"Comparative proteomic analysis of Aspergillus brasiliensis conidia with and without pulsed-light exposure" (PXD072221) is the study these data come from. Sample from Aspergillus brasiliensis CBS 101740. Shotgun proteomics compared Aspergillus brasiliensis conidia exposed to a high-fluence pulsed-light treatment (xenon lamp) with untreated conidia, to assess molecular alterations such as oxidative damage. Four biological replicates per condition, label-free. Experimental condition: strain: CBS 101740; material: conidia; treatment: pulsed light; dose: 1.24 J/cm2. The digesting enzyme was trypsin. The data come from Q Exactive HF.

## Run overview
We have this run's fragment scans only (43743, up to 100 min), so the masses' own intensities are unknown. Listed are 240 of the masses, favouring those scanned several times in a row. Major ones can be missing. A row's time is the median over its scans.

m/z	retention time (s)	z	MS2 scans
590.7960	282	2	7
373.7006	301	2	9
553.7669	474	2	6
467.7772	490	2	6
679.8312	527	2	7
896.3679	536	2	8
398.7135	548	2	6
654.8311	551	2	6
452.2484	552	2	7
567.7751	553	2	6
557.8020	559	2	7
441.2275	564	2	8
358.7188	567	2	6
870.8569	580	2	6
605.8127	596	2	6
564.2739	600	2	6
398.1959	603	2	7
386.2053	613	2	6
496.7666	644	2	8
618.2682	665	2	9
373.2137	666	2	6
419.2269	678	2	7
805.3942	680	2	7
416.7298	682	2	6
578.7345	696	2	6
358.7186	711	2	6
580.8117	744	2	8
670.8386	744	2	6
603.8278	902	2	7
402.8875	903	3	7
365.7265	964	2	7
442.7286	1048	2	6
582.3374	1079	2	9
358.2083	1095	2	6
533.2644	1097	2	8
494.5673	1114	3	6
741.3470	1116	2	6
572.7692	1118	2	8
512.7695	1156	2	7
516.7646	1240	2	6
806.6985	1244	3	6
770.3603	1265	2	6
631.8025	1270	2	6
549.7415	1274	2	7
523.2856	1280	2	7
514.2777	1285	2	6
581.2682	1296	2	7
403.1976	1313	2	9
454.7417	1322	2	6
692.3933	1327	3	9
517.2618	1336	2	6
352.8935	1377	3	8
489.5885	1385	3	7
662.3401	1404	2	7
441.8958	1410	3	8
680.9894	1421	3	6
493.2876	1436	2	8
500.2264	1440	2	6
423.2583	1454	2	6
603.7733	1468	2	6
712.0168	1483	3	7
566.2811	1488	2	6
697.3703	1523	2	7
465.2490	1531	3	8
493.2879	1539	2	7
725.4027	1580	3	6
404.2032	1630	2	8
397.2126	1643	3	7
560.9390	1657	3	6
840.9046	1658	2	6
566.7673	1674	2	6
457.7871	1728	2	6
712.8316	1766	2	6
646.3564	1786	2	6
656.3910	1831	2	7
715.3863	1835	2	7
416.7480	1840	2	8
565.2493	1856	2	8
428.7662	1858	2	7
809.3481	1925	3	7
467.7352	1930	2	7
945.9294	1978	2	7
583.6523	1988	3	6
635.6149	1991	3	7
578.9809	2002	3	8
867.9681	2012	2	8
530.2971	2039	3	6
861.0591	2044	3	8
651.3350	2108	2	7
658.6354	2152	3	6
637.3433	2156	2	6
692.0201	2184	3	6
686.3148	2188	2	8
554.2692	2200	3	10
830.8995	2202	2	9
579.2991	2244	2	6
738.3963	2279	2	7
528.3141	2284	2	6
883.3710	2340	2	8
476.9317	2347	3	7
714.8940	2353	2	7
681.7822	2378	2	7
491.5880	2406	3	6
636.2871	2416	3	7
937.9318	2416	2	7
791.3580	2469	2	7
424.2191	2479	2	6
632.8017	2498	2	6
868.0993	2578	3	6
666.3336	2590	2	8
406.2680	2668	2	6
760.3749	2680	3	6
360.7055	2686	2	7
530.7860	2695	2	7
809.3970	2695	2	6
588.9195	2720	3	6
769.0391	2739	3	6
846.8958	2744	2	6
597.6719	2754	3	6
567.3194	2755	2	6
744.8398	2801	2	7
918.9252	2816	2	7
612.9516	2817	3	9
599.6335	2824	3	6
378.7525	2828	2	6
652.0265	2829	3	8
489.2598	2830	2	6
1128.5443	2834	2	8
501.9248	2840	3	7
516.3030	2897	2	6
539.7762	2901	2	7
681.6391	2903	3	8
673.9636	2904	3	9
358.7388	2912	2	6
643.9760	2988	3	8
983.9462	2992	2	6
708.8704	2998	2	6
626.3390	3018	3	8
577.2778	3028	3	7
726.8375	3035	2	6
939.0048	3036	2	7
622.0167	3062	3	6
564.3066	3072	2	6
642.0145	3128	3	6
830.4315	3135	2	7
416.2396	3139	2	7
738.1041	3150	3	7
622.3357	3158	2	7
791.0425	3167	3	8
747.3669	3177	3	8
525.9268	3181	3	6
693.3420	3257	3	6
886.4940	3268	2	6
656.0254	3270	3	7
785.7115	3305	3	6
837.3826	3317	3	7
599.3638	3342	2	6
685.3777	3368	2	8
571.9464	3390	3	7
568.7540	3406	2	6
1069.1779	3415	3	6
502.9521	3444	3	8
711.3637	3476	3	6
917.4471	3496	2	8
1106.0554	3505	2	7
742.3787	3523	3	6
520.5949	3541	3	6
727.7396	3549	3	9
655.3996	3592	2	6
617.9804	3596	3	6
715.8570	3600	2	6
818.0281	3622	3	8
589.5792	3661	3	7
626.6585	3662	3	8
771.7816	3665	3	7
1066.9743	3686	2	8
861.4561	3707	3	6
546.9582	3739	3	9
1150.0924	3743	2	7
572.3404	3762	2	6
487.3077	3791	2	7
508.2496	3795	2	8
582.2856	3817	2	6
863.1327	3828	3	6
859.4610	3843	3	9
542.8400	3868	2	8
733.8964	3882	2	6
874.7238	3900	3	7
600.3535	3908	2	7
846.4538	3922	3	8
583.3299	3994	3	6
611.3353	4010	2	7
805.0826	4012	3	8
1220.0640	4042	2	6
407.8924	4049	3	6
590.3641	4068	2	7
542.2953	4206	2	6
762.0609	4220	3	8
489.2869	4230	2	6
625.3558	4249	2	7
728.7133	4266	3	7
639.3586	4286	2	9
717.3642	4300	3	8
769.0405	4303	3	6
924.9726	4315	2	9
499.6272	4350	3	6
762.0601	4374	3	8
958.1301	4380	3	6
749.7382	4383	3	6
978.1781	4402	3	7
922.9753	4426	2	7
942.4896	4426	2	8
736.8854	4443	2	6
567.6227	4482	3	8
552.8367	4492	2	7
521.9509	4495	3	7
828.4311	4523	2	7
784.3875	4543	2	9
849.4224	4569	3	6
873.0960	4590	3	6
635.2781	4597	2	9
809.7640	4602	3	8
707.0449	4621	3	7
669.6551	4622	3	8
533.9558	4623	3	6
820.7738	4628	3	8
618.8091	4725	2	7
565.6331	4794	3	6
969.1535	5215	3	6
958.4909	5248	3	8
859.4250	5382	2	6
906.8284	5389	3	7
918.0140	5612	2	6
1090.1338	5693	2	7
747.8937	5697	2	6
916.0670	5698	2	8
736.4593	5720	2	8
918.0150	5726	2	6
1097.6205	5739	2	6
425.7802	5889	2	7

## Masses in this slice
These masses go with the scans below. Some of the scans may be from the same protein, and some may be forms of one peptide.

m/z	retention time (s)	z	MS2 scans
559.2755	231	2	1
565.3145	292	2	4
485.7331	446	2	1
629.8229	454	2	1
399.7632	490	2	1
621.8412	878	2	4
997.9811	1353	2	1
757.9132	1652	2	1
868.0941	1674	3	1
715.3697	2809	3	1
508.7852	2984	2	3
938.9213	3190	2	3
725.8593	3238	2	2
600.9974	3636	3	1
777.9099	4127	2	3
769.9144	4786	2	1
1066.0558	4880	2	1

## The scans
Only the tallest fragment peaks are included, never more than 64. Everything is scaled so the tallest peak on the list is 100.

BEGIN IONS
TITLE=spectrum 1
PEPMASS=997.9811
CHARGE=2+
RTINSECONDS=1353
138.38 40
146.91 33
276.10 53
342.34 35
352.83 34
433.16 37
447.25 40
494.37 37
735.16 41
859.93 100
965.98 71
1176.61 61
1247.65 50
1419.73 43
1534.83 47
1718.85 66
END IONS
Hits:
  GAM(ox)PSDTAAGSSSAAGLVDKGK at M+1 - 0.60
Source protein: DUF6987 domain-containing protein (ASPBRDRAFT_130294, A0A1L9UDQ2), if the peptide is right
Labelled peaks: 276.10 = b3 | 447.25 = y4 | 859.93 = y19 2+ | 1176.61 = y13 | 1247.65 = y14 | 1419.73 = y16 | 1718.85 = y19

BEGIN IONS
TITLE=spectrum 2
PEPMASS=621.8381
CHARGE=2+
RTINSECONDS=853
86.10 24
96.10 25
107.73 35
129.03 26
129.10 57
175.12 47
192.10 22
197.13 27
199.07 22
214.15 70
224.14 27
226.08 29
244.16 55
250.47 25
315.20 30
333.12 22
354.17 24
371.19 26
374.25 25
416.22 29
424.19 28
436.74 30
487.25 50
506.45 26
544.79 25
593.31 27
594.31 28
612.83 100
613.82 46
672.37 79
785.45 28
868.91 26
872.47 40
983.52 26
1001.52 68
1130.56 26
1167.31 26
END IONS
Hits:
  QLESLGKGDAPK - 0.99
Source protein: DUF6987 domain-containing protein (ASPBRDRAFT_130294, A0A1L9UDQ2)
Labelled peaks: 86.10 = immonium L/I | 129.10 = y1-H2O | 214.15 = a2 | 224.14 = b2-H2O | 244.16 = y2 | 315.20 = y3 | 354.17 = b3-NH3 | 371.19 = b3 | 436.74 = y9 2+ | 487.25 = y5 | 612.83 = prec-H2O 2+ | 672.37 = y7 | 785.45 = y8 | 872.47 = y9 | 983.52 = y10-H2O | 1001.52 = y10

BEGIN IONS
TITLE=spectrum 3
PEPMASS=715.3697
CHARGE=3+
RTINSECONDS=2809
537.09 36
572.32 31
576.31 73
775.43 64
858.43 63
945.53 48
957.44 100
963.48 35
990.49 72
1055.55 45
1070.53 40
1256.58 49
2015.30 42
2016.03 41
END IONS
Hits:
  ERPEGPFSGLEGLTVNKEGK - 0.90
Source protein: DUF6987 domain-containing protein (ASPBRDRAFT_130294, A0A1L9UDQ2)
Labelled peaks: 775.43 = y7 | 945.53 = y9 | 957.44 = b9 | 990.49 = b19-H2O 2+ | 1070.53 = b10 | 1256.58 = b12

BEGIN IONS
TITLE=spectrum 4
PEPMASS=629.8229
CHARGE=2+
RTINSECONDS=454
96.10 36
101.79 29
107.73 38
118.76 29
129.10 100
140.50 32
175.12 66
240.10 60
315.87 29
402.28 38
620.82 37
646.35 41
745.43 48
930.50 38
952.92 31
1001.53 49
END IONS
Hits:
  EQAGQVEDKVR - 0.99
Source protein: DUF6987 domain-containing protein (ASPBRDRAFT_130294, A0A1L9UDQ2)
Labelled peaks: 175.12 = y1 | 240.10 = b2-H2O | 402.28 = y3 | 620.82 = prec-H2O 2+ | 646.35 = y5 | 745.43 = y6 | 930.50 = y8 | 1001.53 = y9

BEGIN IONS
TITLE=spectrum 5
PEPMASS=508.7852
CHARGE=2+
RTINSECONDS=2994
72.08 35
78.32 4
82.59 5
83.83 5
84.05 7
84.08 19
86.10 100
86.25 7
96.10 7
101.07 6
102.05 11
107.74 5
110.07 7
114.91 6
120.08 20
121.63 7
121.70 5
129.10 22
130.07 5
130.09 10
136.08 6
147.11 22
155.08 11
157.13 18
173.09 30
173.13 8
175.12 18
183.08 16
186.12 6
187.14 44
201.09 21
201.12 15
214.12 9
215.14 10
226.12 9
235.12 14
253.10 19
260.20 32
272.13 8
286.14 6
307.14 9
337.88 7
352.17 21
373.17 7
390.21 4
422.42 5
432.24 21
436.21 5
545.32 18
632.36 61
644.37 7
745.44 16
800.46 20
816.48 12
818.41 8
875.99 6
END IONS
Hits:
  EAALSLGDLK - 0.99
Source protein: DUF6987 domain-containing protein (ASPBRDRAFT_130294, A0A1L9UDQ2)
Labelled peaks: 84.05 = immonium E-H2O | 84.08 = immonium K-NH3 | 86.10 = immonium L/I | 102.05 = a1 | 129.10 = y1-H2O | 130.09 = y1-NH3 | 147.11 = y1 | 173.09 = a2 | 173.13 = internal-LS-CO | 183.08 = b2-H2O | 201.09 = b2 | 201.12 = internal-LS | 260.20 = y2 | 272.13 = b3 | 286.14 = internal-LGD | 373.17 = internal-SLGD | 432.24 = y4 | 545.32 = y5 | 632.36 = y6 | 745.44 = y7 | 816.48 = y8

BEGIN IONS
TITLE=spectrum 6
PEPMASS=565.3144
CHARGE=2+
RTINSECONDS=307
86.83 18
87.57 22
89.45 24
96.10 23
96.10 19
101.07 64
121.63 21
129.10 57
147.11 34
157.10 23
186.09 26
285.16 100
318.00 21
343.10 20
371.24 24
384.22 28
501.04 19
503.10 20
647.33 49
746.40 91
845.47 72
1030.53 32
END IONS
Hits:
  VGQVVEGDAKK - 0.99
Source protein: DUF6987 domain-containing protein (ASPBRDRAFT_130294, A0A1L9UDQ2)
Labelled peaks: 101.07 = immonium Q | 129.10 = a2 | 147.11 = y1 | 157.10 = b2 | 186.09 = internal-GQ | 285.16 = b3 | 384.22 = b4 | 647.33 = y6 | 746.40 = y7 | 845.47 = y8

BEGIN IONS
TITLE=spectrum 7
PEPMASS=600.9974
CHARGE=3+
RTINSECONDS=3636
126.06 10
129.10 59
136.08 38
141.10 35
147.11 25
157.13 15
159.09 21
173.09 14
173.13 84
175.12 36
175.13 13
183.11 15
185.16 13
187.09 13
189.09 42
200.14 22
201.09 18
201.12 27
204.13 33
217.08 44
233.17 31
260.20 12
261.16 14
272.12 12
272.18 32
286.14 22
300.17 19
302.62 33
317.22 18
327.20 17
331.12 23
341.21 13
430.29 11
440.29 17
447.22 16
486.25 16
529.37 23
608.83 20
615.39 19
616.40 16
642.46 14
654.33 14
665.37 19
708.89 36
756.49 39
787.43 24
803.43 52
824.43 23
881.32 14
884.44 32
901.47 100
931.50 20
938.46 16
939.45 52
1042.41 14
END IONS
Against scan 5, this peptide measures about 784.41 Da heavier. The peaks in common include scan 5's b2, b3 and y1.
Hits:
  EAALSLGDLKGLSVGEGGK - 0.98
Source protein: DUF6987 domain-containing protein (ASPBRDRAFT_130294, A0A1L9UDQ2)
Labelled peaks: 129.10 = y1-H2O | 147.11 = y1 | 173.09 = a2 | 187.09 = y4-NH3 2+ | 201.09 = b2 | 204.13 = y2 | 261.16 = y3 | 272.12 = b3 | 286.14 = internal-LGD | 447.22 = y5 | 608.83 = y13 2+ | 665.37 = y14 2+ | 708.89 = y15 2+ | 803.43 = y9 | 931.50 = y10

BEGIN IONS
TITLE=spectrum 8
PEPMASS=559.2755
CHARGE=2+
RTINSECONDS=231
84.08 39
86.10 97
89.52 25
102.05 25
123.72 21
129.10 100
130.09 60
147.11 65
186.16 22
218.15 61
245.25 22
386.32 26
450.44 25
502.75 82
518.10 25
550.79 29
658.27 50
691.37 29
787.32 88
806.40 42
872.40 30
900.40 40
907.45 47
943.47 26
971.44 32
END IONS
Hits:
  REEENELAK - 0.95
Source protein: DUF6987 domain-containing protein (ASPBRDRAFT_130294, A0A1L9UDQ2)
Labelled peaks: 84.08 = immonium K-NH3 | 86.10 = immonium L/I | 102.05 = immonium E | 129.10 = y1-H2O | 130.09 = y1-NH3 | 147.11 = y1 | 218.15 = y2 | 658.27 = b5 | 787.32 = b6 | 872.40 = a7 | 900.40 = b7 | 971.44 = b8

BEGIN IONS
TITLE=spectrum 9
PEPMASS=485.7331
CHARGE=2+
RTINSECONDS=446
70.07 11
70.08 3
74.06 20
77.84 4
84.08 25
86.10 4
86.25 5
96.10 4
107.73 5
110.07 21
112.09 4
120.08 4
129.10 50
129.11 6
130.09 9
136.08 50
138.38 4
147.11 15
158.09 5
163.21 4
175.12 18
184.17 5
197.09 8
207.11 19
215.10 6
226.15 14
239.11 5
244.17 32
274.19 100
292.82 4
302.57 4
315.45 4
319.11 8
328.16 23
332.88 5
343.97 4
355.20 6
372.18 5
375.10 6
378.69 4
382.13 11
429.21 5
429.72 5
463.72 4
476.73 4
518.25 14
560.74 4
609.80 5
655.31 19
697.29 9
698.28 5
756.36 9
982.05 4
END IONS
Hits:
  (ac)-ATTHEDVR - 0.99
Source protein: DUF6987 domain-containing protein (ASPBRDRAFT_130294, A0A1L9UDQ2)
Labelled peaks: 74.06 = immonium T | 110.07 = immonium H | 112.09 = immonium R-NH3 | 129.11 = immonium R | 158.09 = y1-NH3 | 175.12 = y1 | 197.09 = b2-H2O | 215.10 = b2 | 274.19 = y2 | 328.16 = y5 2+ | 372.18 = y3-NH3 | 378.69 = y6 2+ | 382.13 = internal-HED | 429.21 = y7 2+ | 476.73 = prec-H2O 2+ | 518.25 = y4 | 655.31 = y5 | 697.29 = b6 | 756.36 = y6

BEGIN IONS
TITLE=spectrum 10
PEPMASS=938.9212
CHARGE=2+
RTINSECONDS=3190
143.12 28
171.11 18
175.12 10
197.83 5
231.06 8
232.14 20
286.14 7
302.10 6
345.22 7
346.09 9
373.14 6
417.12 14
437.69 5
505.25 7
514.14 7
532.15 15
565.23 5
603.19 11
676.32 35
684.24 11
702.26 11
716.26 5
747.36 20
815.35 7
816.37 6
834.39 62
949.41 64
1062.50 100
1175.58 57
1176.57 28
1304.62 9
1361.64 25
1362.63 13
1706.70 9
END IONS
Hits:
  AVDDDGEILDSAGNC(cam)IGR - 0.99
Source protein: DUF6987 domain-containing protein (ASPBRDRAFT_130294, A0A1L9UDQ2)
Labelled peaks: 143.12 = a2 | 171.11 = b2 | 175.12 = y1 | 231.06 = internal-DD | 232.14 = y2 | 286.14 = b3 | 302.10 = internal-DGE | 345.22 = y3 | 346.09 = internal-DDD | 417.12 = internal-DDGE | 505.25 = y4 | 676.32 = y6 | 684.24 = b7-H2O | 702.26 = b7 | 747.36 = y7 | 815.35 = b8 | 816.37 = y8-H2O | 834.39 = y8 | 949.41 = y9 | 1062.50 = y10 | 1175.58 = y11 | 1304.62 = y12 | 1361.64 = y13

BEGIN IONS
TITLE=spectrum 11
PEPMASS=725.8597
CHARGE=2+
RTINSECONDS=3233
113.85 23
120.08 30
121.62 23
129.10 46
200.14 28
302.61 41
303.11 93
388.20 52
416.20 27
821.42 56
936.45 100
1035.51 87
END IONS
Hits:
  MGNIVDANGTVFGR - 0.90
Source protein: DUF6987 domain-containing protein (ASPBRDRAFT_130294, A0A1L9UDQ2)
Labelled peaks: 120.08 = immonium F | 303.11 = b3 | 416.20 = b4 | 821.42 = y8 | 936.45 = y9 | 1035.51 = y10

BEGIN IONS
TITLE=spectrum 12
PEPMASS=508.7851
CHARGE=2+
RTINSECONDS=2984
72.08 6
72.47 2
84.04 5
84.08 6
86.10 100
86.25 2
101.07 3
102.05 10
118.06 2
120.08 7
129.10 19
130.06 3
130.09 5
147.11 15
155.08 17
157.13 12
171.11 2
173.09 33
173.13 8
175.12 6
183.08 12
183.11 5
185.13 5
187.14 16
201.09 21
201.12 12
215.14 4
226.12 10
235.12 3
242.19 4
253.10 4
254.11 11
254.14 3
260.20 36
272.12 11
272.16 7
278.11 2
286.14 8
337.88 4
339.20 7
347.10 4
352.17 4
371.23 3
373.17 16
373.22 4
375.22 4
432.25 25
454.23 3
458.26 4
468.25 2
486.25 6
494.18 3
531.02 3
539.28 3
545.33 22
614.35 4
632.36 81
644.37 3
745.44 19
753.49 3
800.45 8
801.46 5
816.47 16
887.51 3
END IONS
The same precursor as scan 5 and at about the same time. Shared peaks include scan 5's b3, y1, y2, y4, y5, y6, y7 and y8.
Hits:
  EAALSLGDLK - 0.99
Source protein: DUF6987 domain-containing protein (ASPBRDRAFT_130294, A0A1L9UDQ2)
Labelled peaks: 84.04 = immonium E-H2O | 84.08 = immonium K-NH3 | 86.10 = immonium L/I | 102.05 = a1 | 129.10 = y1-H2O | 130.09 = y1-NH3 | 147.11 = y1 | 157.13 = internal-AL-CO | 171.11 = internal-LG | 173.09 = a2 | 173.13 = internal-LS-CO | 183.08 = b2-H2O | 183.11 = internal-LS-H2O | 185.13 = internal-AL | 201.09 = b2 | 201.12 = internal-LS | 242.19 = y2-H2O | 254.11 = b3-H2O | 260.20 = y2 | 272.12 = b3 | 272.16 = internal-ALS | 286.14 = internal-LGD | 371.23 = internal-LSLG | 373.17 = internal-SLGD | 373.22 = y7 2+ | 375.22 = y3 | 432.25 = y4 | 454.23 = b5-H2O | 545.33 = y5 | 614.35 = y6-H2O | 632.36 = y6 | 745.44 = y7 | 816.47 = y8 | 887.51 = y9

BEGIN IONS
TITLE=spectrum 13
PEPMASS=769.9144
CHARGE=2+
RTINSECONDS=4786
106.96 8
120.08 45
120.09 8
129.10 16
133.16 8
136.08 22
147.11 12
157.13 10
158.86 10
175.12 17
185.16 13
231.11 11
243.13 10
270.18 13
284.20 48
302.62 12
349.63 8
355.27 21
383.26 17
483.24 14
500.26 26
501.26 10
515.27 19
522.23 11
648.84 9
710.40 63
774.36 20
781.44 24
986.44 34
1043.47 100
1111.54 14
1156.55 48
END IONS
Hits:
  LGLVIGPDQMPWGR - 0.99
Source protein: DUF6987 domain-containing protein (ASPBRDRAFT_130294, A0A1L9UDQ2)
Labelled peaks: 175.12 = y1 | 270.18 = internal-GLV | 284.20 = b3 | 355.27 = a4 | 383.26 = b4 | 515.27 = y4 | 522.23 = y9 2+ | 774.36 = y6 | 986.44 = y8 | 1043.47 = y9 | 1156.55 = y10

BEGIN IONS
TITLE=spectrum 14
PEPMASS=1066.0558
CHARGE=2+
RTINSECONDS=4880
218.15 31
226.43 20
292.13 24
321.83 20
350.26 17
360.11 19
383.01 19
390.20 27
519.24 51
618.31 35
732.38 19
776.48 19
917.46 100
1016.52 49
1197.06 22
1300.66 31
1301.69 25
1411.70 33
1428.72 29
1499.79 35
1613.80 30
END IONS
Hits:
  FGSILNAQGNLVGELVEGDAK - 0.99
Source protein: DUF6987 domain-containing protein (ASPBRDRAFT_130294, A0A1L9UDQ2)
Labelled peaks: 218.15 = y2 | 292.13 = b3 | 390.20 = y4 | 519.24 = y5 | 618.31 = y6 | 917.46 = y9 | 1016.52 = y10 | 1300.66 = y13 | 1411.70 = y14-NH3 | 1428.72 = y14 | 1499.79 = y15 | 1613.80 = y16

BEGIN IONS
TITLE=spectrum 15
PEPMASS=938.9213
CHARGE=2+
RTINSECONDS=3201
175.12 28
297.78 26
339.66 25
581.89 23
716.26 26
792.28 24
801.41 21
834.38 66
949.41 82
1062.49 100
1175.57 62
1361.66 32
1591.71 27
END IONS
Same precursor as scan 10 and at about the same time. Shared peaks include that scan's y1, y8, y9, y10, y11 and y13.
Hits:
  AVDDDGEILDSAGNC(cam)IGR - 0.90
Source protein: DUF6987 domain-containing protein (ASPBRDRAFT_130294, A0A1L9UDQ2)
Labelled peaks: 175.12 = y1 | 834.38 = y8 | 949.41 = y9 | 1062.49 = y10 | 1175.57 = y11 | 1361.66 = y13 | 1591.71 = y15

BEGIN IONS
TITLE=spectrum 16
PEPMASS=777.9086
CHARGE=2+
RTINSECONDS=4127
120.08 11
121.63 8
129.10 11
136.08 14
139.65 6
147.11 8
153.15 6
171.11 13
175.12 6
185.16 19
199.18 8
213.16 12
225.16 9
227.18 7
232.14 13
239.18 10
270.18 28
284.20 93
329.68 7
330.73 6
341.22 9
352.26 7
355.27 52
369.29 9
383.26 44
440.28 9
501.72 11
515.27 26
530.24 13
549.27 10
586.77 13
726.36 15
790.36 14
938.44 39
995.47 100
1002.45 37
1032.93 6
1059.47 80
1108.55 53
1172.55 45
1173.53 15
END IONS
Against scan 13, this peptide measures about 15.99 Da heavier. Shared peaks include scan 13's b3, b4, y1 and y4. Moved by the same mass, divided by the ion's charge: that scan's y6 to 790.36, y8 to 1002.45, y9 to 1059.47, y9 2+ to 530.24, y10 to 1172.55.
Hits:
  LGLVIGPDQM(ox)PWGR - 0.99
Source protein: DUF6987 domain-containing protein (ASPBRDRAFT_130294, A0A1L9UDQ2)
Labelled peaks: 171.11 = b2 | 175.12 = y1 | 185.16 = internal-LV-CO | 213.16 = internal-LV | 232.14 = y2 | 270.18 = internal-GLV | 284.20 = b3 | 355.27 = a4 | 383.26 = b4 | 501.72 = y8 2+ | 515.27 = y4 | 530.24 = y9 2+ | 586.77 = y10 2+ | 726.36 = y6-CH4SO | 790.36 = y6 | 938.44 = y8-CH4SO | 995.47 = y9-CH4SO | 1002.45 = y8 | 1059.47 = y9 | 1108.55 = y10-CH4SO | 1172.55 = y10

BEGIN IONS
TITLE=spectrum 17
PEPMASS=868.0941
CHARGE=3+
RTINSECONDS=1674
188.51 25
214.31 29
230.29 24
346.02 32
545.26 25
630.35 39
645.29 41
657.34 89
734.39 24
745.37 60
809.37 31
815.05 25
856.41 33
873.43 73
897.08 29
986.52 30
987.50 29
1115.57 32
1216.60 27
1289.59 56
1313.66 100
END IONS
Hits:
  VGKDIEGM(ox)KDEAPTELQDQVQQK - 0.90
Source protein: DUF6987 domain-containing protein (ASPBRDRAFT_130294, A0A1L9UDQ2)
Labelled peaks: 545.26 = b10 2+ | 630.35 = y5 | 645.29 = b12 2+ | 657.34 = y11 2+ | 745.37 = y6 | 856.41 = y7-NH3 | 873.43 = y7 | 986.52 = y8 | 1115.57 = y9 | 1216.60 = y10 | 1289.59 = b12 | 1313.66 = y11

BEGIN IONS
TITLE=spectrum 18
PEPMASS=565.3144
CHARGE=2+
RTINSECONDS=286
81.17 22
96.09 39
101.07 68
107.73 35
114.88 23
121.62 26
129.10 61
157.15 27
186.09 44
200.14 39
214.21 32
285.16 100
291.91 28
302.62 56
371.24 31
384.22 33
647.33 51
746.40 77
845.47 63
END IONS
Same precursor as scan 6 and at about the same time. The peaks in common include scan 6's b3, b4, y6, y7 and y8.
Hits:
  VGQVVEGDAKK - 0.90
Source protein: DUF6987 domain-containing protein (ASPBRDRAFT_130294, A0A1L9UDQ2)
Labelled peaks: 101.07 = immonium Q | 129.10 = a2 | 186.09 = internal-GQ | 200.14 = internal-AK | 285.16 = b3 | 384.22 = b4 | 647.33 = y6 | 746.40 = y7 | 845.47 = y8

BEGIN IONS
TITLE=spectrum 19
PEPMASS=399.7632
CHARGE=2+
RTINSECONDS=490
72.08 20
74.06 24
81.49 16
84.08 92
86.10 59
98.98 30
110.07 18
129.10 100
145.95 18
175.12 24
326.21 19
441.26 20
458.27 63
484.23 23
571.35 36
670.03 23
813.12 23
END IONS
Hits:
  KVIPVSR - 0.85
Source protein: proteasome endopeptidase complex (ASPBRDRAFT_50442, A0A1L9V1B4)
Labelled peaks: 72.08 = immonium V | 84.08 = immonium K-NH3 | 86.10 = immonium L/I | 175.12 = y1 | 458.27 = y4 | 571.35 = y5

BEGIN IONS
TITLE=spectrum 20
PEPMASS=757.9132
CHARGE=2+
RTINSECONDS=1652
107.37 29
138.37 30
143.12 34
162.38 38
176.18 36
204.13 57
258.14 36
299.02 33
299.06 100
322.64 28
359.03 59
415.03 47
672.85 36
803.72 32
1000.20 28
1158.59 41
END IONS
Hits:
  GLSVGEGGKIVNAEGK - 0.90
Source protein: DUF6987 domain-containing protein (ASPBRDRAFT_130294, A0A1L9UDQ2)
Labelled peaks: 143.12 = a2 | 204.13 = y2 | 258.14 = b3 | 672.85 = y14 2+ | 1158.59 = y12

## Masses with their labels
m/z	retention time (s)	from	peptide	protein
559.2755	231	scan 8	REEENELAK	DUF6987 domain-containing protein (A0A1L9UDQ2)
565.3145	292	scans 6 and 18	VGQVVEGDAKK	DUF6987 domain-containing protein (A0A1L9UDQ2)
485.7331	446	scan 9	(ac)-ATTHEDVR	DUF6987 domain-containing protein (A0A1L9UDQ2)
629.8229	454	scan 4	EQAGQVEDKVR	DUF6987 domain-containing protein (A0A1L9UDQ2)
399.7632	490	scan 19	KVIPVSR	proteasome endopeptidase complex (A0A1L9V1B4)
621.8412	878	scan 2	QLESLGKGDAPK	DUF6987 domain-containing protein (A0A1L9UDQ2)
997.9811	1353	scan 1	GAM(ox)PSDTAAGSSSAAGLVDKGK at M+1 (uncertain)	DUF6987 domain-containing protein (A0A1L9UDQ2), if the peptide is right
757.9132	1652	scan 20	GLSVGEGGKIVNAEGK	DUF6987 domain-containing protein (A0A1L9UDQ2)
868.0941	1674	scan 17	VGKDIEGM(ox)KDEAPTELQDQVQQK	DUF6987 domain-containing protein (A0A1L9UDQ2)
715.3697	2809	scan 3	ERPEGPFSGLEGLTVNKEGK	DUF6987 domain-containing protein (A0A1L9UDQ2)
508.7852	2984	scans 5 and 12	EAALSLGDLK	DUF6987 domain-containing protein (A0A1L9UDQ2)
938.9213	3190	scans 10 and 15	AVDDDGEILDSAGNC(cam)IGR	DUF6987 domain-containing protein (A0A1L9UDQ2)
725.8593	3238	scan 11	MGNIVDANGTVFGR	DUF6987 domain-containing protein (A0A1L9UDQ2)
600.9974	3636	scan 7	EAALSLGDLKGLSVGEGGK	DUF6987 domain-containing protein (A0A1L9UDQ2)
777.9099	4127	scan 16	LGLVIGPDQM(ox)PWGR	DUF6987 domain-containing protein (A0A1L9UDQ2)
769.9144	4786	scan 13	LGLVIGPDQMPWGR	DUF6987 domain-containing protein (A0A1L9UDQ2)
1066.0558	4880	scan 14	FGSILNAQGNLVGELVEGDAK	DUF6987 domain-containing protein (A0A1L9UDQ2)

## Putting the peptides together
- Scans 2, 3, 4, 5, 6, 7, 8, 9, 10, 11, 12, 13, 14, 15, 16, 17, 18 and 20: 14 peptides of DUF6987 domain-containing protein (ASPBRDRAFT_130294, A0A1L9UDQ2). These scans cover residues 2-21, 76-86, 162-184, 233-258, 329-349, 410-420, 474-487, 614-627, 667-686, 710-727 and 821-829 of its 1026 residues. Scan 1 may belong here too.